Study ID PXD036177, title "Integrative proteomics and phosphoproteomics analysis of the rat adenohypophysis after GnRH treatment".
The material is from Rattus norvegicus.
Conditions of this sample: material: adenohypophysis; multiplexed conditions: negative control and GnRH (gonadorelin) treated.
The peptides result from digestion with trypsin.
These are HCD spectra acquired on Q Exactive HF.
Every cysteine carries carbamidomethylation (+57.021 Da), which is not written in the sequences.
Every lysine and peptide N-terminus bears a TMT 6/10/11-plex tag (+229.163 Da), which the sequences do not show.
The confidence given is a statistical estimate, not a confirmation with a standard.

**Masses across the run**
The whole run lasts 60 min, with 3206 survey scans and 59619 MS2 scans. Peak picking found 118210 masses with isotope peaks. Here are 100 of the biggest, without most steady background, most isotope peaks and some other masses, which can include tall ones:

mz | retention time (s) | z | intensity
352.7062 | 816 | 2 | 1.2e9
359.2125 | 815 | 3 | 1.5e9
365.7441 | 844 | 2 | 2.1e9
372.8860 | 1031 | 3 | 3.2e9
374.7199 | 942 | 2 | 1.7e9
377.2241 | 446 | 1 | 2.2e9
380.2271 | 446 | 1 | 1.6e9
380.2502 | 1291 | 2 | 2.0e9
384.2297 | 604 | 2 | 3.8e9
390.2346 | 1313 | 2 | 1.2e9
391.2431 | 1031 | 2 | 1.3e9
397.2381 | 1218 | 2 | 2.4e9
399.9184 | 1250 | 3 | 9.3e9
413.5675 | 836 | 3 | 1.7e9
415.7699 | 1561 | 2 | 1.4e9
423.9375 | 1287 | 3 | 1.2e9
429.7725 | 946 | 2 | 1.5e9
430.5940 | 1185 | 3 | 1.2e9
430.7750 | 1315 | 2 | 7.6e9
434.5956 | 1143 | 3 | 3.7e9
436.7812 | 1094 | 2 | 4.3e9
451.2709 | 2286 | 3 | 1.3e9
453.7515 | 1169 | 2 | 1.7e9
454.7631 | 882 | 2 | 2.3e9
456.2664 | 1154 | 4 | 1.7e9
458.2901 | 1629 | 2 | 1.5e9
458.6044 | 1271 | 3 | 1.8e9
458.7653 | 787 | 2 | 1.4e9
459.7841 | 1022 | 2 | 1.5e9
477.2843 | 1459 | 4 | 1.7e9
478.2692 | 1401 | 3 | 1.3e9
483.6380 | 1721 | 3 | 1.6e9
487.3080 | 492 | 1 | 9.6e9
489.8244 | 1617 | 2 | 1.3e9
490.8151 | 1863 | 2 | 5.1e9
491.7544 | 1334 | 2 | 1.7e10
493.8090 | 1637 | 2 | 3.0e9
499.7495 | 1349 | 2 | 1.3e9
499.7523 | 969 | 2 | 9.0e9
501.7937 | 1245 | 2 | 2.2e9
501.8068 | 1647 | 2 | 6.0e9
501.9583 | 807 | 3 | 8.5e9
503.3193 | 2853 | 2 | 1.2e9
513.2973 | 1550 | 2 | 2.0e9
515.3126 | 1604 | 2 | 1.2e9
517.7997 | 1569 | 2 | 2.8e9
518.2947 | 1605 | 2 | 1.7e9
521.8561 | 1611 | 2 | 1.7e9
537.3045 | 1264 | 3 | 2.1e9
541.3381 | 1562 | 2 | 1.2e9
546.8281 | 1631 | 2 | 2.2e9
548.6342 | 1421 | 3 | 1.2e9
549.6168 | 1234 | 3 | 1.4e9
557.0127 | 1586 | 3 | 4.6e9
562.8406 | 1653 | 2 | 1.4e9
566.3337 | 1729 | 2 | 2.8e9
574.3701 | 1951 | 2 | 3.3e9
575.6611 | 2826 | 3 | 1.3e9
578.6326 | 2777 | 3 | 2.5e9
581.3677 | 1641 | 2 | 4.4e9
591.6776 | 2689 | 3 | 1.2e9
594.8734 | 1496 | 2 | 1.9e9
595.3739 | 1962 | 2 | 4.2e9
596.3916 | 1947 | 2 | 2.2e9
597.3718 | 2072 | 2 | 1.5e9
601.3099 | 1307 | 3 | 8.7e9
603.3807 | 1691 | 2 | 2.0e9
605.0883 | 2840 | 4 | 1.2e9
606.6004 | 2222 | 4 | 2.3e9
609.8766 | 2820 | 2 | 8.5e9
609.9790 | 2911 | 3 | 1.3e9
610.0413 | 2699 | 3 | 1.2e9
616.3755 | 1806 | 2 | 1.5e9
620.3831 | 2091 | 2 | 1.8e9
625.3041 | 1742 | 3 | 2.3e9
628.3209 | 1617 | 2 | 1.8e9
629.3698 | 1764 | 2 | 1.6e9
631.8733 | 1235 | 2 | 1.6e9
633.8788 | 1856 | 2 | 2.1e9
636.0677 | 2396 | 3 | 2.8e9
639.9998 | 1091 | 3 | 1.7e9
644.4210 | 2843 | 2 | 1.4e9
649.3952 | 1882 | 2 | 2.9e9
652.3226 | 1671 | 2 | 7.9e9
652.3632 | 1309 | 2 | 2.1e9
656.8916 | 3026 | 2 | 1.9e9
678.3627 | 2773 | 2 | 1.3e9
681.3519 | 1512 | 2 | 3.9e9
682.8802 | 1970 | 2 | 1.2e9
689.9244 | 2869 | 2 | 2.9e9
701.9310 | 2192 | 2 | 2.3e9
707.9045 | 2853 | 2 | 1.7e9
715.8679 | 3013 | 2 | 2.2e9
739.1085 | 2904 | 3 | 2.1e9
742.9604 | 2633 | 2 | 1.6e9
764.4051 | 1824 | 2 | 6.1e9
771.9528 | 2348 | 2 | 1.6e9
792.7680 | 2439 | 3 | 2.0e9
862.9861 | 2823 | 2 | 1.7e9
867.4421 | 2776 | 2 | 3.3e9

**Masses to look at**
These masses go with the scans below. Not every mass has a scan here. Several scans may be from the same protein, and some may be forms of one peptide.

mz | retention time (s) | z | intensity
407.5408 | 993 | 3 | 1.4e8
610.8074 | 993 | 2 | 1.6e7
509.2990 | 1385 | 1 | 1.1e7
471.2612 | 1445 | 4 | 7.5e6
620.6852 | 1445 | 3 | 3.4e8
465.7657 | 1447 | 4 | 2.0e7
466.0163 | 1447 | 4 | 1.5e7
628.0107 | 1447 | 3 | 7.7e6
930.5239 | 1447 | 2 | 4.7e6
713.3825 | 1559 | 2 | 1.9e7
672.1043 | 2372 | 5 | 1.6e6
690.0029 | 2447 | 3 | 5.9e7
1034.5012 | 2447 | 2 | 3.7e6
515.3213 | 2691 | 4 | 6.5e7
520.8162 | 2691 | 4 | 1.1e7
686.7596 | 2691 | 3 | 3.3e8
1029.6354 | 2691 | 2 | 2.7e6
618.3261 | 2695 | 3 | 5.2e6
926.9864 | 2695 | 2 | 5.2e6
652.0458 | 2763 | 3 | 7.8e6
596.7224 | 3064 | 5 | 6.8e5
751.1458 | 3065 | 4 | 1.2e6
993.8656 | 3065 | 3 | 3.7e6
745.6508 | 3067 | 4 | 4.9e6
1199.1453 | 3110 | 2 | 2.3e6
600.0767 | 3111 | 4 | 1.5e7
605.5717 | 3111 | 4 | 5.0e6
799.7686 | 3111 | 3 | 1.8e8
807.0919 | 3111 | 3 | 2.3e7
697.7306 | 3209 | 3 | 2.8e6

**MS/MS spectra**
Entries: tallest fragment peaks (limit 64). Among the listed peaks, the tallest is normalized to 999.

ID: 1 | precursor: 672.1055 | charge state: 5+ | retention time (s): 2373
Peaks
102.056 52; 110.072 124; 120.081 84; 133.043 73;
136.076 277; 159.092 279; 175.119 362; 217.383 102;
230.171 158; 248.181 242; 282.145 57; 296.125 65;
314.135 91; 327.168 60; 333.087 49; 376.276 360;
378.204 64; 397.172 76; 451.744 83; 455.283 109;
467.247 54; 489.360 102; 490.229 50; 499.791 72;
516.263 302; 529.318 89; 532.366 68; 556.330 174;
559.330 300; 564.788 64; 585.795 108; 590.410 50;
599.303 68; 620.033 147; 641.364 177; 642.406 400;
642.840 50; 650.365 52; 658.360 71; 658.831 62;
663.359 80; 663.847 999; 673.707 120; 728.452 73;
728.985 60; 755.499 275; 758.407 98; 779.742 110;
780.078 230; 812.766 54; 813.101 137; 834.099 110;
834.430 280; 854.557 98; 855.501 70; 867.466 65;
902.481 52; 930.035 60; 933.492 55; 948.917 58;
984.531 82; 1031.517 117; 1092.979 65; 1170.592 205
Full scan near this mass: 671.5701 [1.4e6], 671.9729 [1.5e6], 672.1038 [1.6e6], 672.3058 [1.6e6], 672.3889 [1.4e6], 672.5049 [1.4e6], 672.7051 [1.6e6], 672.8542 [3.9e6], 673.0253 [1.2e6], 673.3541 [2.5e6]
Rank 1: no confident match

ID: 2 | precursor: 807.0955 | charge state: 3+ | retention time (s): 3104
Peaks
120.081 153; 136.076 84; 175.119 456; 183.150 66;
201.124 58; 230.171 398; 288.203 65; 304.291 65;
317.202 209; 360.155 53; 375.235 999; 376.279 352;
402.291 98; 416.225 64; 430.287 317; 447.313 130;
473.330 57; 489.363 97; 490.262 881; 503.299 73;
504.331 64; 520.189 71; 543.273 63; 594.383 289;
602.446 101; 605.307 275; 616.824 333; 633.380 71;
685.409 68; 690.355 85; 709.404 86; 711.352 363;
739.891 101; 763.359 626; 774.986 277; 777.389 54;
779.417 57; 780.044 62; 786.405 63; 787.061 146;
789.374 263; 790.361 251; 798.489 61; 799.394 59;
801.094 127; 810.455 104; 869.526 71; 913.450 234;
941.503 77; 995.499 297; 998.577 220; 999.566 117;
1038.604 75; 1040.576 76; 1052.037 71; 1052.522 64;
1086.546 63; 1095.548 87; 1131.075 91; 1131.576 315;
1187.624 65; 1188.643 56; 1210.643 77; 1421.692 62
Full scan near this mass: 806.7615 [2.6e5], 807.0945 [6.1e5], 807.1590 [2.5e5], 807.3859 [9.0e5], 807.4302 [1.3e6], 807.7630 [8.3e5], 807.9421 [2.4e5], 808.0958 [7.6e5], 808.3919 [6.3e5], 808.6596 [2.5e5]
Rank 1: SLPASLAEPDFVMTDFAK and a sodium ion in place of a proton (+21.982 Da), position not fixed by the fragments
Confidence: 0.90
Protein: Ubiquitin-like modifier-activating enzyme 1 (Uba1, Q5U300)
Fragment assignments:
- 120.081: immonium F
- 230.171: tag ion
- 317.202: b1
- 376.279: y1
- 402.291: a2
- 430.287: b2
- 447.313: y2
- 594.383: y3
- 685.409: b5
- 709.404: y4
- 711.352: y10++
- 798.489: b6
- 801.094: p-H2O+++
- 810.455: y5
- 869.526: b7
- 941.503: y6
- 995.499: y16++
- 998.577: b8
- 1040.576: y7
- 1052.037: y17++
- 1187.624: y8
- 1421.692: y10

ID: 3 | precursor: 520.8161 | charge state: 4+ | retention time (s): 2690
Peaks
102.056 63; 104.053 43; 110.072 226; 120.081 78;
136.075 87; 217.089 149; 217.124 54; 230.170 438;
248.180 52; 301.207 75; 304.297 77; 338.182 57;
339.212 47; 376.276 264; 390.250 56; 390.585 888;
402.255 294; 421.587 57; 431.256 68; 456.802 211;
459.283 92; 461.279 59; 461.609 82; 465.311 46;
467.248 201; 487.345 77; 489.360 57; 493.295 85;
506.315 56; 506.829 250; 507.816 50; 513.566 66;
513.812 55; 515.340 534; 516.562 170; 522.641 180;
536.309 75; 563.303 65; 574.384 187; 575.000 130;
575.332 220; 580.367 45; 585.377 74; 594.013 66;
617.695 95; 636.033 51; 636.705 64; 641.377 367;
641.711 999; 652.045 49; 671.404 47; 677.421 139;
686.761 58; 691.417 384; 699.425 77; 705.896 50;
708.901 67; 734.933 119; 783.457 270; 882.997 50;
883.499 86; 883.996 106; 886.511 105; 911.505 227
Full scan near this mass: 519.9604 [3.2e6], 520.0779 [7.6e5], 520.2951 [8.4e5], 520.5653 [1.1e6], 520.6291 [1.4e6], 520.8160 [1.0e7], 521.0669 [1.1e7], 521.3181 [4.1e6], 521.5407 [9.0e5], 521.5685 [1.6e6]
Rank 1: unidentified

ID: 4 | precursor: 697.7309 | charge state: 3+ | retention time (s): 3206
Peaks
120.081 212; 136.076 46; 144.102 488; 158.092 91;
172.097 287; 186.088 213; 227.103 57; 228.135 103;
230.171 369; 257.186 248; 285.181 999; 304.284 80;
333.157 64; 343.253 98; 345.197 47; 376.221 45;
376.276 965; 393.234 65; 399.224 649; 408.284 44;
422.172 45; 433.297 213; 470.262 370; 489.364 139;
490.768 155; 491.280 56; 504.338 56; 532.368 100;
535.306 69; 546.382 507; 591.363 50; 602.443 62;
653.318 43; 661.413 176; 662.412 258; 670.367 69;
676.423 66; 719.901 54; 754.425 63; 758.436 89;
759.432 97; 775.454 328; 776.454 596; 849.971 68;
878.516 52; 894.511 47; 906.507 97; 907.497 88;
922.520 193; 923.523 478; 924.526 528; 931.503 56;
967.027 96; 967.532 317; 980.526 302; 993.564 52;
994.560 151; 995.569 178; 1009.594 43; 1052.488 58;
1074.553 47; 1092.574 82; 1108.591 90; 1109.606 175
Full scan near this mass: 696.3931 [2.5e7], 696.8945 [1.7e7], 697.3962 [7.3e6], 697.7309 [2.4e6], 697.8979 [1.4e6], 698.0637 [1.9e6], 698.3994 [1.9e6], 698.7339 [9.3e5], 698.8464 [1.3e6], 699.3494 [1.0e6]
Rank 1: YFLVGAGAIGCELLK and a sodium ion in place of a proton (+21.982 Da), position not fixed by the fragments
Confidence: 0.55
Protein: Ubiquitin-like modifier-activating enzyme 1 (Uba1, Q5U300), if the peptide is right
Fragment assignments:
- 120.081: immonium F
- 136.076: immonium Y
- 230.171: tag ion
- 376.276: y1
- 393.234: b1
- 489.364: y2
- 602.443: y3
- 670.367: y11++
- 719.901: y12++
- 776.454: y13++
- 849.971: y14++

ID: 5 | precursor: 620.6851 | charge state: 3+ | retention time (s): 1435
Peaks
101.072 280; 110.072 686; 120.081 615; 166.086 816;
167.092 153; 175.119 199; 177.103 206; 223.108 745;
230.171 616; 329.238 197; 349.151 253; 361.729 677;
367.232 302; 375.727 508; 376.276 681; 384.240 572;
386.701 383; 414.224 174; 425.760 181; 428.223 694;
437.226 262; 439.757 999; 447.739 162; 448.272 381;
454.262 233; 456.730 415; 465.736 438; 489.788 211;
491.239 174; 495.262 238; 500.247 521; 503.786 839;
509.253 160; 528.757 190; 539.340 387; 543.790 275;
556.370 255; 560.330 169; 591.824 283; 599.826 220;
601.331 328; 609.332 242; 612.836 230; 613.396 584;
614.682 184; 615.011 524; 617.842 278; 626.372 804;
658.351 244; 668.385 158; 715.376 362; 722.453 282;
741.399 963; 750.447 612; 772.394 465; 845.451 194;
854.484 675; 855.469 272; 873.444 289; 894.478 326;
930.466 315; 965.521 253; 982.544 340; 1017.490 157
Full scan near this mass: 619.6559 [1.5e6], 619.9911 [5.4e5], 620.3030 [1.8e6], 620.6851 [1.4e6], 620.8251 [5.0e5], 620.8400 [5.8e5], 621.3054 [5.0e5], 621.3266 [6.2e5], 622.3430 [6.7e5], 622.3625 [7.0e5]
Rank 1: VVQGHQQLDSYK
Confidence: 0.99
Protein: Ubiquitin-like modifier-activating enzyme 1 (Uba1, Q5U300)
Fragment assignments:
- 101.072: immonium Q
- 110.072: immonium H
- 230.171: tag ion
- 329.238: b1
- 375.727: b5++
- 376.276: y1
- 439.757: b6++
- 503.786: b7++
- 539.340: y2
- 556.370: b3
- 560.330: b8++
- 609.332: b9-NH3++
- 614.682: p-H2O+++
- 615.011: p-NH3+++
- 617.842: b9++
- 626.372: y3
- 722.453: a5
- 741.399: y4
- 750.447: b5
- 854.484: y5
- 965.521: y6-NH3
- 982.544: y6

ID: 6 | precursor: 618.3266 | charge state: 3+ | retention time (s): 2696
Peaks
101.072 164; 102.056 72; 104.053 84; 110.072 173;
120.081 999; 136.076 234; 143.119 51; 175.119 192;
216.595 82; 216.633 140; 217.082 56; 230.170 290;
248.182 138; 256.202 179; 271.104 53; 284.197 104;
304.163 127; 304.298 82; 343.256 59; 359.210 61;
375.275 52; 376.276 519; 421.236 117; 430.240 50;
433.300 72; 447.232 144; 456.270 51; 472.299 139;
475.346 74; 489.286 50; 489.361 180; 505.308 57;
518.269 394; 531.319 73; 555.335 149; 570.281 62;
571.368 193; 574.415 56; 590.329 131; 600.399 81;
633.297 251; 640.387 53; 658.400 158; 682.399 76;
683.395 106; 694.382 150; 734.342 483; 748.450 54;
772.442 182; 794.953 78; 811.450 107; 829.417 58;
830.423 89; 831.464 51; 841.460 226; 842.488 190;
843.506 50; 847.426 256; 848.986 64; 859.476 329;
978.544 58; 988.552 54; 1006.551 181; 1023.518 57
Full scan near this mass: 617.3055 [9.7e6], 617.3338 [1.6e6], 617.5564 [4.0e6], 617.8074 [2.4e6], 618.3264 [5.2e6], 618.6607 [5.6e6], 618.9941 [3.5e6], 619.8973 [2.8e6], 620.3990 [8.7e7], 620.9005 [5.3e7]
Rank 1: LEVSNSFLTDASQGR
Confidence: 0.99
Protein: LRAT domain containing 2 (Lratd2, D3ZV96)
Fragment assignments:
- 101.072: immonium Q
- 102.056: immonium E
- 120.081: immonium F
- 175.119: y1
- 217.082: TD internal
- 230.170: tag ion
- 343.256: b1
- 447.232: y4
- 472.299: b2
- 518.269: y5
- 571.368: b3
- 633.297: y6
- 640.387: b4-H2O
- 658.400: b4
- 734.342: y7
- 772.442: b5
- 829.417: y8-H2O
- 841.460: b6-H2O
- 847.426: y8
- 859.476: b6
- 978.544: a7
- 1006.551: b7

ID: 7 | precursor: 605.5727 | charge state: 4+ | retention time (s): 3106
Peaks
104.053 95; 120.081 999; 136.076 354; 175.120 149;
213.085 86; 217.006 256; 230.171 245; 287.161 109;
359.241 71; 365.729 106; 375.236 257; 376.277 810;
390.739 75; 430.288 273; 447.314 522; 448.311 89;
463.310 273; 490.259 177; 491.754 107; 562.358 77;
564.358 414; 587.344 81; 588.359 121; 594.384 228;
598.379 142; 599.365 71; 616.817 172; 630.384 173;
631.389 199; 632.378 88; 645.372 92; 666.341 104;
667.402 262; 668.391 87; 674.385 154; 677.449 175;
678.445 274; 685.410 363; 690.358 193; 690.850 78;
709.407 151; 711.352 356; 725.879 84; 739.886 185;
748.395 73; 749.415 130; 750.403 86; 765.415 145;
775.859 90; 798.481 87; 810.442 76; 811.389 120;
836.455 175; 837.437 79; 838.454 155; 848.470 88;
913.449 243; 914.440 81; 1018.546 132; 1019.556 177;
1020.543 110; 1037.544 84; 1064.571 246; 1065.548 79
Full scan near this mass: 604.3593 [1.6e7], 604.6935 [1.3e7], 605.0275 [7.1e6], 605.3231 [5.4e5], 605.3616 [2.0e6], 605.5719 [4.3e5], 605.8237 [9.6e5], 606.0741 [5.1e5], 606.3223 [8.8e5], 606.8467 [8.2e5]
The same neutral mass as scan 2, at another charge and at about the same time. The peaks in common include scan 2's b5, b6, y1, y2, y3, y4, y5 and y10++.
Rank 1: SLPASLAEPDFVMTDFAK with a sodium ion in place of a proton (+21.982 Da); the site is not settled
Confidence: 0.90
Protein: Ubiquitin-like modifier-activating enzyme 1 (Uba1, Q5U300)
Fragment assignments:
- 104.053: immonium M
- 120.081: immonium F
- 230.171: tag ion
- 376.277: y1
- 430.288: b2
- 447.314: y2
- 594.384: y3
- 598.379: b4
- 667.402: b5-H2O
- 685.410: b5
- 709.407: y4
- 711.352: y10++
- 775.859: y11++
- 798.481: b6
- 810.442: y5
- 811.389: y12++

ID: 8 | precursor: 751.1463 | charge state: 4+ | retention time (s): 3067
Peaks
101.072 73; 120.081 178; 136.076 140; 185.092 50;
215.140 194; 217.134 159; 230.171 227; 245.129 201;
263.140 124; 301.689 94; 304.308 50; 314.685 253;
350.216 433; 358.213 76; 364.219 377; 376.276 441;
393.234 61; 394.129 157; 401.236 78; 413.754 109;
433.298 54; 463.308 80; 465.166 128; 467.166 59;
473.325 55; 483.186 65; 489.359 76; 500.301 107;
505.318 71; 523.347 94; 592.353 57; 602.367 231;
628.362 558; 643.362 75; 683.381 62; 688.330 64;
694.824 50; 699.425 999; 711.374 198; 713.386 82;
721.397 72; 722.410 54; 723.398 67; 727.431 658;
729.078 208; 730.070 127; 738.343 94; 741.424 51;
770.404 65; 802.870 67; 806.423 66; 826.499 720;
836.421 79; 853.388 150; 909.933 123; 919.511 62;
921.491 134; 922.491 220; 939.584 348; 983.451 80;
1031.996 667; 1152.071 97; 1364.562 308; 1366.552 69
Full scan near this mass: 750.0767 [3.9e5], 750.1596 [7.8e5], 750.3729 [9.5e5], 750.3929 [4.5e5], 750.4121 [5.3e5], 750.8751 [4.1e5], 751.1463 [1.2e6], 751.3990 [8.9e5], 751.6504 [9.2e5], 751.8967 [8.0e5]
Rank 1: GNVQVVIPFLTESYSSSQDPPEK with a sodium ion in place of a proton (+21.982 Da); the site is not settled
Confidence: 0.90
Protein: Ubiquitin-like modifier-activating enzyme 1 (Uba1, Q5U300)
Fragment assignments:
- 101.072: immonium Q
- 120.081: immonium F
- 136.076: immonium Y
- 215.140: LT internal
- 217.134: PF-CO internal
- 230.171: tag ion
- 245.129: PF internal
- 301.689: y3++
- 350.216: y4++
- 358.213: IPF internal
- 376.276: y1
- 401.236: b2
- 500.301: b3
- 505.318: y2
- 602.367: y3
- 628.362: b4
- 694.824: y10++
- 699.425: y4
- 727.431: b5
- 738.343: y11++
- 802.870: y12++
- 826.499: b6
- 836.421: y5
- 853.388: y13++
- 909.933: y14++
- 939.584: b7
- 1031.996: y16++

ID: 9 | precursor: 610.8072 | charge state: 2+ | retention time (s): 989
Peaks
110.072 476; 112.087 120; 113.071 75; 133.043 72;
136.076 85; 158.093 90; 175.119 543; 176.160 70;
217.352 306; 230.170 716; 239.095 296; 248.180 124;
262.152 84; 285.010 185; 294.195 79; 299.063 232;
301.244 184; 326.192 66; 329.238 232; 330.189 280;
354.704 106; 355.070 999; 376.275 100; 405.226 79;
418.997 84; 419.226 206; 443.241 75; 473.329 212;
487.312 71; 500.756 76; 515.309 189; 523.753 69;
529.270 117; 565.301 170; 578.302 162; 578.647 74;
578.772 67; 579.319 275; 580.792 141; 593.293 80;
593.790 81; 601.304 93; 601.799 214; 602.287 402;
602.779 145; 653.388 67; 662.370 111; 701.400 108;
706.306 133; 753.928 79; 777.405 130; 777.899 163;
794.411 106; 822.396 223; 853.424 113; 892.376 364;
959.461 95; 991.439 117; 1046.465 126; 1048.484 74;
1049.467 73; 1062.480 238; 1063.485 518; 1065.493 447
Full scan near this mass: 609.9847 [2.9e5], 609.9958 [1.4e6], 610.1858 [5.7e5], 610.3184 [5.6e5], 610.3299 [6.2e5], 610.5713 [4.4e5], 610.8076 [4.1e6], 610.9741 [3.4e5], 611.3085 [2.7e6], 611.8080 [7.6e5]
Rank 1: VGEFCHSR
Confidence: 0.99
Protein: Ubiquitin-like modifier-activating enzyme 1 (Uba1, Q5U300)
Fragment assignments:
- 110.072: immonium H
- 112.087: immonium R-NH3
- 133.043: immonium C(cam)
- 158.093: y1-NH3
- 175.119: y1
- 230.170: tag ion
- 262.152: y2
- 301.244: a1
- 329.238: b1
- 487.312: a3
- 515.309: b3
- 523.753: b7++
- 601.799: p-H2O++
- 602.287: p-NH3++
- 662.370: b4
- 706.306: y5
- 794.411: a5
- 822.396: b5
- 892.376: y7
- 959.461: b6

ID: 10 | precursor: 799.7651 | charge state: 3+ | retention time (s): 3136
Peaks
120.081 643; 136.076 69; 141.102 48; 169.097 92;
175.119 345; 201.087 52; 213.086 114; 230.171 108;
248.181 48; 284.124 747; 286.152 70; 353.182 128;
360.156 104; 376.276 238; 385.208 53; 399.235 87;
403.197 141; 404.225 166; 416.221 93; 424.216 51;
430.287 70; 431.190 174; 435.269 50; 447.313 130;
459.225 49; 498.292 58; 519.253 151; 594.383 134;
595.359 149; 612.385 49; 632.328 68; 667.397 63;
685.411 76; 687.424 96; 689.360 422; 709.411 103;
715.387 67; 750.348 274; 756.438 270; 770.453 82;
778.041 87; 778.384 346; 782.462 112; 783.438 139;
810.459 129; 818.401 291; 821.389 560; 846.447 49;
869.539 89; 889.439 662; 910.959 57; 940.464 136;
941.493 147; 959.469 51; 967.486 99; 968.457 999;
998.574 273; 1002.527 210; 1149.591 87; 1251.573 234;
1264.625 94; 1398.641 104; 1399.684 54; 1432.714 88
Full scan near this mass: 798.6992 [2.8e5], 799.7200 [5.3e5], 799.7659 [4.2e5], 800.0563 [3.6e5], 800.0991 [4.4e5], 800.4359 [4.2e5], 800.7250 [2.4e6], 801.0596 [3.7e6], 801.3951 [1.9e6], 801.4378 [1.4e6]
Against scan 7, the neutral mass is about 21.99 Da lighter. Recurring here: scan 7's b2, b5, y1, y2, y3, y4 and y5.
Rank 1: SLPASLAEPDFVMTDFAK
Confidence: 0.99
Protein: Ubiquitin-like modifier-activating enzyme 1 (Uba1, Q5U300)
Fragment assignments:
- 120.081: immonium F
- 230.171: tag ion
- 376.276: y1
- 430.287: b2
- 447.313: y2
- 594.383: y3
- 667.397: b5-H2O
- 685.411: b5
- 709.411: y4
- 810.459: y5
- 869.539: b7
- 941.493: y6
- 998.574: b8
Probably co-isolated: EFEDAFPADFIAEGIDQTR, 3+, precursor 800.73. Ions: y1 175.119, y3 404.225, y4 519.253, y6 689.360, b4 750.348, y7 818.401, b5 821.389, y8 889.439, b6 968.457, y9 1002.527, y10 1149.591, b9 1251.573, y11 1264.625, b10 1398.641, y13 1432.714

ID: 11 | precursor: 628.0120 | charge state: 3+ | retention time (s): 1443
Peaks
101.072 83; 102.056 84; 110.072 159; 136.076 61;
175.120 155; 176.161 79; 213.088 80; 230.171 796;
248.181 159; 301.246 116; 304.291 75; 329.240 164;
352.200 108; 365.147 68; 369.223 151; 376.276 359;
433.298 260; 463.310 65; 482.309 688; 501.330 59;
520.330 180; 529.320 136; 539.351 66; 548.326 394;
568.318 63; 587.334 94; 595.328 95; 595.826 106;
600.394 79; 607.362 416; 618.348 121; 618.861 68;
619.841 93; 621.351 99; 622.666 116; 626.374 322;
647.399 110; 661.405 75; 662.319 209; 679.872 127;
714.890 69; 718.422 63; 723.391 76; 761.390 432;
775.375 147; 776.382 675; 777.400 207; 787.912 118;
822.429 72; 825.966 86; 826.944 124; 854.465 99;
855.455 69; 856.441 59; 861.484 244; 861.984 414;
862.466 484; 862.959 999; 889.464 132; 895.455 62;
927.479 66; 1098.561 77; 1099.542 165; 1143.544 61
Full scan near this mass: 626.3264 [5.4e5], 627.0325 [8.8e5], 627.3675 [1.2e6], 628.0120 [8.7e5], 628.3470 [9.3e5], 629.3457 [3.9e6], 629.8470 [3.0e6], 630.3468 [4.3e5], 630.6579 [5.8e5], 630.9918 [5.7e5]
Rank 1: unassigned

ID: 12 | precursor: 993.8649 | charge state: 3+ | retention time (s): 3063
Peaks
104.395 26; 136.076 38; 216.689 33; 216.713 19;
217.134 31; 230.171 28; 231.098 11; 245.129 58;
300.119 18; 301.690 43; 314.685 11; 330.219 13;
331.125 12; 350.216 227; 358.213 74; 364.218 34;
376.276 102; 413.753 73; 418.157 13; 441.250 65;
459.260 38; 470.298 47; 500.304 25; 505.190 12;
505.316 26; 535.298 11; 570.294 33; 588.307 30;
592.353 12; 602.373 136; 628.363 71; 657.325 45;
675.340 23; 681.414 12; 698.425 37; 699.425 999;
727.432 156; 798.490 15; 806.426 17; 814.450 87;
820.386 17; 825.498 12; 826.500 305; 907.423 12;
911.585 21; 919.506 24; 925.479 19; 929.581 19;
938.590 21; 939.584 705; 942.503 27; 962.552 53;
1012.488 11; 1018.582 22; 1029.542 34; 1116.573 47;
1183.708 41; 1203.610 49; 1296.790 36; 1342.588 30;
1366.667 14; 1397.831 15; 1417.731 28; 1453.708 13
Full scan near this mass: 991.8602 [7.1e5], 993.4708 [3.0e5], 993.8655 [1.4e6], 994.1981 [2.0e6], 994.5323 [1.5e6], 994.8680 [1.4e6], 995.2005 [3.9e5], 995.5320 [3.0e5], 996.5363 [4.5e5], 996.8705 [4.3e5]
Against scan 8, the neutral mass is about 21.98 Da lighter. Recurring here: that scan's b6, b7, y1, y2, y3, y3++, y4 and y4++. Moved by the same mass: scan 8's y5 to 814.450.
Rank 1: GNVQVVIPFLTESYSSSQDPPEK
Confidence: 0.99
Protein: Ubiquitin-like modifier-activating enzyme 1 (Uba1, Q5U300)
Fragment assignments:
- 136.076: immonium Y
- 217.134: PF-CO internal
- 230.171: tag ion
- 231.098: TE internal
- 245.129: PF internal
- 301.690: y3++
- 331.125: SQD internal
- 350.216: y4++
- 358.213: IPF internal
- 376.276: y1
- 418.157: SSQD internal
- 459.260: PFLT internal
- 500.304: b3
- 505.316: y2
- 588.307: PFLTE internal
- 602.373: y3
- 628.363: b4
- 675.340: PFLTES internal
- 681.414: y4-H2O
- 699.425: y4
- 727.432: b5
- 814.450: y5
- 826.500: b6
- 911.585: a7
- 925.479: y6-NH3
- 939.584: b7
- 942.503: y6
- 1012.488: y16-NH3++
- 1029.542: y7
- 1116.573: y8
- 1183.708: b9
- 1203.610: y9
- 1296.790: b10
- 1366.667: y10
- 1397.831: b11
- 1453.708: y11

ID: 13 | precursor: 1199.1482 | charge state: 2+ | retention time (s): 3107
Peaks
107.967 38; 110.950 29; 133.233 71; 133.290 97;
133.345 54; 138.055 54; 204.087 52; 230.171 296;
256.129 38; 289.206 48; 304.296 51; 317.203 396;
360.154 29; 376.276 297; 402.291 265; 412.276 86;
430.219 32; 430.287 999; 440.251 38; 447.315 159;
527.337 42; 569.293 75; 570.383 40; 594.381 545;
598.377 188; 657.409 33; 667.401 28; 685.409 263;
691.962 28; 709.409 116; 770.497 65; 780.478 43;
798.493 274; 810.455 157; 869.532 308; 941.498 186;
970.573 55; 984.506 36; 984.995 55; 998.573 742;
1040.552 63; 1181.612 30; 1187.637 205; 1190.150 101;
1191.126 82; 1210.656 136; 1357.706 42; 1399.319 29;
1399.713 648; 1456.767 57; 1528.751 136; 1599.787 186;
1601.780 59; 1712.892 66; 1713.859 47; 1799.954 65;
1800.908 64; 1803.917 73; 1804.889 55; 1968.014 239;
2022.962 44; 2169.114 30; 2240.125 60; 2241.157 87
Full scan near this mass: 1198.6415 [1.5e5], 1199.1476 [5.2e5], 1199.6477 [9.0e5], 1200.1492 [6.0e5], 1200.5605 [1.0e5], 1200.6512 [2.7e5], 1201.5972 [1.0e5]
The same neutral mass as scan 10, at another charge and at about the same time. The peaks in common include scan 10's b7, b8, y1, y2, y3, y4, y5 and y6.
Rank 1: SLPASLAEPDFVMTDFAK
Confidence: 0.99
Protein: Ubiquitin-like modifier-activating enzyme 1 (Uba1, Q5U300)
Fragment assignments:
- 230.171: tag ion
- 256.129: PAS internal
- 289.206: a1
- 317.203: b1
- 360.154: PDF internal
- 376.276: y1
- 402.291: a2
- 412.276: b2-H2O
- 430.287: b2
- 440.251: PASLA internal
- 447.315: y2
- 527.337: b3
- 569.293: PASLAE internal
- 570.383: a4
- 594.381: y3
- 598.377: b4
- 667.401: b5-H2O
- 685.409: b5
- 709.409: y4
- 770.497: a6
- 780.478: b6-H2O
- 798.493: b6
- 810.455: y5
- 869.532: b7
- 941.498: y6
- 970.573: a8
- 984.506: y16++
- 998.573: b8
- 1040.552: y7
- 1187.637: y8
- 1190.150: p-H2O++
- 1210.656: b10
- 1357.706: b11
- 1399.713: y10
- 1528.751: y11
- 1599.787: y12
- 1712.892: y13
- 1803.917: b15
- 1968.014: y16

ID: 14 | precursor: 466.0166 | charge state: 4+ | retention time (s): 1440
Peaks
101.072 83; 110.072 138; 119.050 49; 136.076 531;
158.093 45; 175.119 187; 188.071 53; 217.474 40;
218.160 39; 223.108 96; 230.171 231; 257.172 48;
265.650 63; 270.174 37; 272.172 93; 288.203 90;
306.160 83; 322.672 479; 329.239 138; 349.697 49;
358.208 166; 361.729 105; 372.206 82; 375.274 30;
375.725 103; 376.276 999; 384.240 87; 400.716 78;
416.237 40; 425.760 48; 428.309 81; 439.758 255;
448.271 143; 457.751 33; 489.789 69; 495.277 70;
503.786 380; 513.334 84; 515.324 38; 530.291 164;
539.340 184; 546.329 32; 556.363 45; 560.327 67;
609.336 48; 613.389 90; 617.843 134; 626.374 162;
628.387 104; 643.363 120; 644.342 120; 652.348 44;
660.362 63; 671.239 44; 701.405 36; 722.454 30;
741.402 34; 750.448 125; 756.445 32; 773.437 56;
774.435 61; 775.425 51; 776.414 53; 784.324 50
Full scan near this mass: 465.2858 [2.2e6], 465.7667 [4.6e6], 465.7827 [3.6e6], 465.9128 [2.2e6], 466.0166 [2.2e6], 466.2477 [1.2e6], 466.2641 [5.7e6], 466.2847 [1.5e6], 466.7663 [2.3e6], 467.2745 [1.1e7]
Rank 1: VVQGHQQLDSYK with an M+1 precursor
Confidence: 0.99
Protein: Ubiquitin-like modifier-activating enzyme 1 (Uba1, Q5U300)
Fragment assignments:
- 101.072: immonium Q
- 110.072: immonium H
- 136.076: immonium Y
- 230.171: tag ion
- 270.174: y2++
- 329.239: b1
- 375.725: b5++
- 376.276: y1
- 428.309: b2
- 439.758: b6++
- 495.277: b7-NH3++
- 503.786: b7++
- 539.340: y2
- 556.363: b3
- 560.327: b8++
- 613.389: b4
- 617.843: b9++
- 626.374: y3
- 652.348: b10-H2O++
- 722.454: a5
- 741.402: y4
- 750.448: b5

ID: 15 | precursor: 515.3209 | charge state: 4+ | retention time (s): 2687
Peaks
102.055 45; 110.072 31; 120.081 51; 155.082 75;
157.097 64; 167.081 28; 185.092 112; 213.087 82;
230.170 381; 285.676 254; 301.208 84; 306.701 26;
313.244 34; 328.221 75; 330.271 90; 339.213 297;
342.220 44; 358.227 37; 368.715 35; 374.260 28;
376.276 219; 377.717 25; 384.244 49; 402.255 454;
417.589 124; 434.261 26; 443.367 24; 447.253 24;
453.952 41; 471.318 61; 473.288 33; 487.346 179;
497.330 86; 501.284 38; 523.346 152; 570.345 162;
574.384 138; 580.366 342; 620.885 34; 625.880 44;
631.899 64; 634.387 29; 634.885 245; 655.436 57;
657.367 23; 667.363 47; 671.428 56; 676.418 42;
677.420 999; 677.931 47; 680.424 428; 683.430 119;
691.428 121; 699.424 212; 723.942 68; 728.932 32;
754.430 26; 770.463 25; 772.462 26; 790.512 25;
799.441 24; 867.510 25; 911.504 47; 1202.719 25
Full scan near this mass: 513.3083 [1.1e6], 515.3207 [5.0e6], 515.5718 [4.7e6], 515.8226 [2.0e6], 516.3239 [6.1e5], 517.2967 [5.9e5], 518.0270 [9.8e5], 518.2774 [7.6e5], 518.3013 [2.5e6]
Rank 1: ATLPSPDKLPGFK
Confidence: 0.99
Protein: Ubiquitin-like modifier-activating enzyme 1 (Uba1, Q5U300)
Fragment assignments:
- 120.081: immonium F
- 155.082: PG internal
- 157.097: PS-CO internal
- 167.081: PS-H2O internal
- 185.092: PS internal
- 213.087: PD internal
- 230.170: tag ion
- 301.208: b1
- 339.213: y4++
- 374.260: a2
- 376.276: y1
- 384.244: b2-H2O
- 402.255: b2
- 453.952: y8+++
- 487.346: a3
- 497.330: b3-H2O
- 523.346: y2
- 570.345: PDK internal
- 574.384: y6++
- 580.366: y3
- 625.880: b8-H2O++
- 631.899: y7++
- 634.885: b8++
- 671.428: a5
- 677.420: y4
- 680.424: y8++
- 683.430: PDKL internal
- 691.428: b9++
- 699.424: b5
- 723.942: y9++
- 754.430: PSPDK internal
- 772.462: y10++
- 867.510: PSPDKL internal
- 911.504: b7

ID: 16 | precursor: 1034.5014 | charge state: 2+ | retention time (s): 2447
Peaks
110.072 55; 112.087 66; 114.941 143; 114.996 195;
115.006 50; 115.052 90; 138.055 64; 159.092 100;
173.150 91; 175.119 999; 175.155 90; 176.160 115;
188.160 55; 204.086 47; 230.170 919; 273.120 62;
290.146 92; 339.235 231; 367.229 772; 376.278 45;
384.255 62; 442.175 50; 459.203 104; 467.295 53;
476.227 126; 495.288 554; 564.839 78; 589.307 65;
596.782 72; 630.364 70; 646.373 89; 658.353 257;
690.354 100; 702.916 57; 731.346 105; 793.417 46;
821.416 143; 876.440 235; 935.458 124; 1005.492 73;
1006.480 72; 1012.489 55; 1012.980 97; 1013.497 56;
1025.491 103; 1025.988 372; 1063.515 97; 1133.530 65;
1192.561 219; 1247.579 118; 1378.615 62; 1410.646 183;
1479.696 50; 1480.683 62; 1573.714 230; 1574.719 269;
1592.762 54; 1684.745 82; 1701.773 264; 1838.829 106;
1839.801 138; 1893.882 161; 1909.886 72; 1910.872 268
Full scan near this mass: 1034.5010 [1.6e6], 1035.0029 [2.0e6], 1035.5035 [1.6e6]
Rank 1: HQYYNQEWTLWDR
Confidence: 0.99
Protein: Ubiquitin-like modifier-activating enzyme 1 (Uba1, Q5U300)
Fragment assignments:
- 110.072: immonium H
- 112.087: immonium R-NH3
- 159.092: immonium W
- 175.119: y1
- 230.170: tag ion
- 273.120: y2-NH3
- 290.146: y2
- 339.235: a1
- 367.229: b1
- 459.203: y3-NH3
- 467.295: a2
- 476.227: y3
- 495.288: b2
- 589.307: y4
- 596.782: b7++
- 630.364: a3
- 658.353: b3
- 690.354: y5
- 731.346: b9-H2O++
- 793.417: a4
- 821.416: b4
- 876.440: y6
- 935.458: b5
- 1005.492: y7
- 1025.491: p-H2O++
- 1025.988: p-NH3++
- 1063.515: b6
- 1133.530: y8
- 1192.561: b7
- 1247.579: y9
- 1410.646: y10
- 1479.696: b9
- 1573.714: y11
- 1574.719: y11 13C
- 1592.762: b10
- 1684.745: y12-NH3
- 1701.773: y12
- 1893.882: b12

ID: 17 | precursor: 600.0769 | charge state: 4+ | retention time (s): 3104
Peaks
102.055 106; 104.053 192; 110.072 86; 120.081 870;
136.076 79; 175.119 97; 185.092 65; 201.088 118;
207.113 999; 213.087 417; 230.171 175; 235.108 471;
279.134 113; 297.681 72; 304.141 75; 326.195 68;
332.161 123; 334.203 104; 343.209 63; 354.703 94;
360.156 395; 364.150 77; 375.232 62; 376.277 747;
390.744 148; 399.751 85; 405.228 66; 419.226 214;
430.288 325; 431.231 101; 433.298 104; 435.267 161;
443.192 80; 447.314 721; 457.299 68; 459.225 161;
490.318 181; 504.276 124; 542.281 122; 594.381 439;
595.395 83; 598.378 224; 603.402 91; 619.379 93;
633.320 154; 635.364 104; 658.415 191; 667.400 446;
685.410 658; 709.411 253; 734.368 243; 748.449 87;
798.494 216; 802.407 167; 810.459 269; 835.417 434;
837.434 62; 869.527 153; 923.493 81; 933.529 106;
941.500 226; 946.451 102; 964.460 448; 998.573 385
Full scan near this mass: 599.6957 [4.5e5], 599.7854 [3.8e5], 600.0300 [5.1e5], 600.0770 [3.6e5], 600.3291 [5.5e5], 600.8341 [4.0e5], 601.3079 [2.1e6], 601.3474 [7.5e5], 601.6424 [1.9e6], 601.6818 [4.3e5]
Same neutral mass as scan 13, at another charge and at about the same time. The peaks in common include scan 13's b7, b8, y1, y2, y3, y4, y5 and y6.
Rank 1: SLPASLAEPDFVMTDFAK
Confidence: 0.99
Protein: Ubiquitin-like modifier-activating enzyme 1 (Uba1, Q5U300)
Fragment assignments:
- 102.055: immonium E
- 104.053: immonium M
- 120.081: immonium F
- 185.092: PD-CO internal
- 201.088: AE internal
- 213.087: PD internal
- 230.171: tag ion
- 360.156: PDF internal
- 364.150: TDF internal
- 376.277: y1
- 430.288: b2
- 447.314: y2
- 459.225: PDFV internal
- 594.381: y3
- 598.378: b4
- 667.400: b5-H2O
- 685.410: b5
- 709.411: y4
- 798.494: b6
- 810.459: y5
- 869.527: b7
- 923.493: y6-H2O
- 941.500: y6
- 998.573: b8

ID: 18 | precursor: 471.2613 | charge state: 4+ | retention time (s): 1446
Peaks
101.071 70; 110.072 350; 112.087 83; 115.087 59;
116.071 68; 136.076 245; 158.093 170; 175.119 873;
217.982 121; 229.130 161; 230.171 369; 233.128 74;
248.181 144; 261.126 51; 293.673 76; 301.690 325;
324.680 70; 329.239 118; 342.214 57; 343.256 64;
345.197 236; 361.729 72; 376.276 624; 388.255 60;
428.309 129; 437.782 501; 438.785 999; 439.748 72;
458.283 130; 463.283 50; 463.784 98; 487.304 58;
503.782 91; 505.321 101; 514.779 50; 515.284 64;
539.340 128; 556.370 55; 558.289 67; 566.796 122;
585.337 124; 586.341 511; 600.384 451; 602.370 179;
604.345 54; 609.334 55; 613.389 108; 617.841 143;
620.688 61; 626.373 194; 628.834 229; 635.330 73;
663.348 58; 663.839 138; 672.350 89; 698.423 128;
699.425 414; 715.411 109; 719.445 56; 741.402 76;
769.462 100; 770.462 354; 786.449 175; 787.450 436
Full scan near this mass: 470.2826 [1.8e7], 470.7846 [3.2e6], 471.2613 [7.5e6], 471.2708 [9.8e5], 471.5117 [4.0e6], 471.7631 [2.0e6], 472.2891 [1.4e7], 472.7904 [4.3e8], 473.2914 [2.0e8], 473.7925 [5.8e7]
Relative to scan 5, this peptide measures about 21.98 Da heavier. The peaks in common include that scan's b1, b3, b7++, y1, y2 and y3. Moved by the same mass, divided by the ion's charge: scan 5's b9++ to 628.834.
Rank 1: VVQGHQQLDSYK with a sodium ion in place of a proton (+21.982 Da) (unlocalised)
Confidence: 0.90
Protein: Ubiquitin-like modifier-activating enzyme 1 (Uba1, Q5U300)
Fragment assignments:
- 101.071: immonium Q
- 110.072: immonium H
- 136.076: immonium Y
- 230.171: tag ion
- 329.239: b1
- 376.276: y1
- 428.309: b2
- 503.782: b7++
- 539.340: y2
- 556.370: b3
- 558.289: y7-NH3++
- 566.796: y7++
- 613.389: b4
- 626.373: y3
- 628.834: b9++
- 635.330: y8++
- 663.348: b10-H2O++
- 663.839: y9++
- 672.350: b10++

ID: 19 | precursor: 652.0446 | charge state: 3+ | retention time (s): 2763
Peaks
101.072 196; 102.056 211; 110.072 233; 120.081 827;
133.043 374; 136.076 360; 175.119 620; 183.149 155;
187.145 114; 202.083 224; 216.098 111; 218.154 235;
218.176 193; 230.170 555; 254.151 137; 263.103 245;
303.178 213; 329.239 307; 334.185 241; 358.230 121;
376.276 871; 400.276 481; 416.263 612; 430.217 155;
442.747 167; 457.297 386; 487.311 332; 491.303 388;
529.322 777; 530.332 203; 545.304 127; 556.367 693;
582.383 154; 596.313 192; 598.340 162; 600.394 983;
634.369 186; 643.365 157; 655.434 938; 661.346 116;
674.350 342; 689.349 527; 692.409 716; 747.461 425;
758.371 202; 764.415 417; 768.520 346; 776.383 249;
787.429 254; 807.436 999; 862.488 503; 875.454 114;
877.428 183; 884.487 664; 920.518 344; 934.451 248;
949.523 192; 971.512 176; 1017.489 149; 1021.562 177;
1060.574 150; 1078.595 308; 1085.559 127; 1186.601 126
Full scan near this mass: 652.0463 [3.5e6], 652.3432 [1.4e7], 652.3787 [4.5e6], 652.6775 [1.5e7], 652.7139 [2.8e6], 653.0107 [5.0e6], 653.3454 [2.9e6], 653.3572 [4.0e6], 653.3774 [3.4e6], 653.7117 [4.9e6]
Rank 1: QVVVLTNSPLEEQLR
Confidence: 0.99
Protein: Ubiquitin-like modifier-activating enzyme 1 (Uba1, Q5U300)
Fragment assignments:
- 101.072: immonium Q
- 102.056: immonium E
- 175.119: y1
- 230.170: tag ion
- 358.230: b1
- 416.263: y3
- 442.747: y7++
- 457.297: b2
- 545.304: y4
- 556.367: b3
- 655.434: b4
- 674.350: y5
- 768.520: b5
- 787.429: y6
- 884.487: y7
- 971.512: y8
- 1085.559: y9
- 1186.601: y10

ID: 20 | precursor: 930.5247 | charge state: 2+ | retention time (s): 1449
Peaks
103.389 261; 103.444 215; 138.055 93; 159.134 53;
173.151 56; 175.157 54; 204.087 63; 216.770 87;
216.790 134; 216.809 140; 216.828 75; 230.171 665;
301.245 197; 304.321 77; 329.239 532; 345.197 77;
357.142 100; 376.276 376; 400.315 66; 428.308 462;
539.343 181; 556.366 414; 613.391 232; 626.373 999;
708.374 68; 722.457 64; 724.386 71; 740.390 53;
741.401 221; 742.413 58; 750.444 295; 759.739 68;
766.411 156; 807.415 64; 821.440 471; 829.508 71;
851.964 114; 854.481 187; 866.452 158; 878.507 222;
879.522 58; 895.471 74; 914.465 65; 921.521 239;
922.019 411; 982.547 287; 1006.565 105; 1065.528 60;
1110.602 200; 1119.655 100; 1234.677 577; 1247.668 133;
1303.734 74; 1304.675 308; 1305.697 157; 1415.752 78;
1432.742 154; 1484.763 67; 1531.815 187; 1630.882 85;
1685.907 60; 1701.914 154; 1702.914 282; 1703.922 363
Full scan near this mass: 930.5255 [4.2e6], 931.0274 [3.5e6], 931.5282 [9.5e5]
The same neutral mass as scan 5, in a different charge state and at about the same time. Recurring here: that scan's b3, b5, y1, y2, y3, y4, y5 and y6.
Rank 1: VVQGHQQLDSYK
Confidence: 0.99
Protein: Ubiquitin-like modifier-activating enzyme 1 (Uba1, Q5U300)
Fragment assignments:
- 230.171: tag ion
- 301.245: a1
- 329.239: b1
- 376.276: y1
- 400.315: a2
- 428.308: b2
- 539.343: y2
- 556.366: b3
- 613.391: b4
- 626.373: y3
- 722.457: a5
- 724.386: y4-NH3
- 741.401: y4
- 750.444: b5
- 766.411: y11++
- 854.481: y5
- 878.507: b6
- 921.521: p-H2O++
- 922.019: p-NH3++
- 982.547: y6
- 1006.565: b7
- 1110.602: y7
- 1119.655: b8
- 1234.677: b9
- 1247.668: y8
- 1304.675: y9
- 1432.742: y10
- 1484.763: b11
- 1531.815: y11

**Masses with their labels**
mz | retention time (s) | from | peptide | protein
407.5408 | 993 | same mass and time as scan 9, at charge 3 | VGEFCHSR | Uba1
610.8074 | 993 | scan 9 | VGEFCHSR | Uba1
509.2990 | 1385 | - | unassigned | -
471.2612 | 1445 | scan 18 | VVQGHQQLDSYK with a sodium ion in place of a proton (+21.982 Da) (unlocalised) | Uba1
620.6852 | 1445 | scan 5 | VVQGHQQLDSYK | Uba1
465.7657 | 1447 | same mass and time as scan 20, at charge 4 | VVQGHQQLDSYK | Uba1
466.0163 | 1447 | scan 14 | VVQGHQQLDSYK with an M+1 precursor | Uba1
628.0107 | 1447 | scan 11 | unassigned | -
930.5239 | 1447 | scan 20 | VVQGHQQLDSYK | Uba1
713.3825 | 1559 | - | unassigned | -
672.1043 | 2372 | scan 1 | unassigned | -
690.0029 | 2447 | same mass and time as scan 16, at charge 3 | HQYYNQEWTLWDR | Uba1
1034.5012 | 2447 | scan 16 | HQYYNQEWTLWDR | Uba1
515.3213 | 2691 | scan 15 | ATLPSPDKLPGFK | Uba1
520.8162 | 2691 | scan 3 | unassigned | -
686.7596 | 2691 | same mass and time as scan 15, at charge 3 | ATLPSPDKLPGFK | Uba1
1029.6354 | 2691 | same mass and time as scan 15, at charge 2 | ATLPSPDKLPGFK | Uba1
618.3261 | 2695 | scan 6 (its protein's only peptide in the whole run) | LEVSNSFLTDASQGR | Lratd2 (rests on one peptide)
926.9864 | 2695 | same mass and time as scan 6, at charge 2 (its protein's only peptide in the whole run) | LEVSNSFLTDASQGR | Lratd2 (rests on one peptide)
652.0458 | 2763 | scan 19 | QVVVLTNSPLEEQLR | Uba1
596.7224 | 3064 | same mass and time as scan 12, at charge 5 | GNVQVVIPFLTESYSSSQDPPEK | Uba1
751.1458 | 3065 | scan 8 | GNVQVVIPFLTESYSSSQDPPEK, carrying a sodium ion in place of a proton (+21.982 Da) at an undetermined site | Uba1
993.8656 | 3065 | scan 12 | GNVQVVIPFLTESYSSSQDPPEK | Uba1
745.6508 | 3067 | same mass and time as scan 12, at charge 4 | GNVQVVIPFLTESYSSSQDPPEK | Uba1
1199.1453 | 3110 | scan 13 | SLPASLAEPDFVMTDFAK | Uba1
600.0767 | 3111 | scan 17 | SLPASLAEPDFVMTDFAK | Uba1
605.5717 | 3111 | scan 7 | SLPASLAEPDFVMTDFAK + a sodium ion in place of a proton (+21.982 Da) (site open) | Uba1
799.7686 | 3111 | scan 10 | SLPASLAEPDFVMTDFAK | Uba1
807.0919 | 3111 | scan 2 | SLPASLAEPDFVMTDFAK, carrying a sodium ion in place of a proton (+21.982 Da) at an undetermined site | Uba1
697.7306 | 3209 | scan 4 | YFLVGAGAIGCELLK with a sodium ion in place of a proton (+21.982 Da); the site is not settled (uncertain) | Uba1, if the peptide is right

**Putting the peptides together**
- Scans 2, 5, 7, 8, 9, 10, 12, 13, 14, 15, 16, 17, 18, 19 and 20: 7 peptides of Ubiquitin-like modifier-activating enzyme 1 (Uba1, Q5U300). These scans cover residues 160-182, 305-322, 605-627, 831-843, 912-923 and 945-957 of its 1058 residues. Scan 4 may belong here too.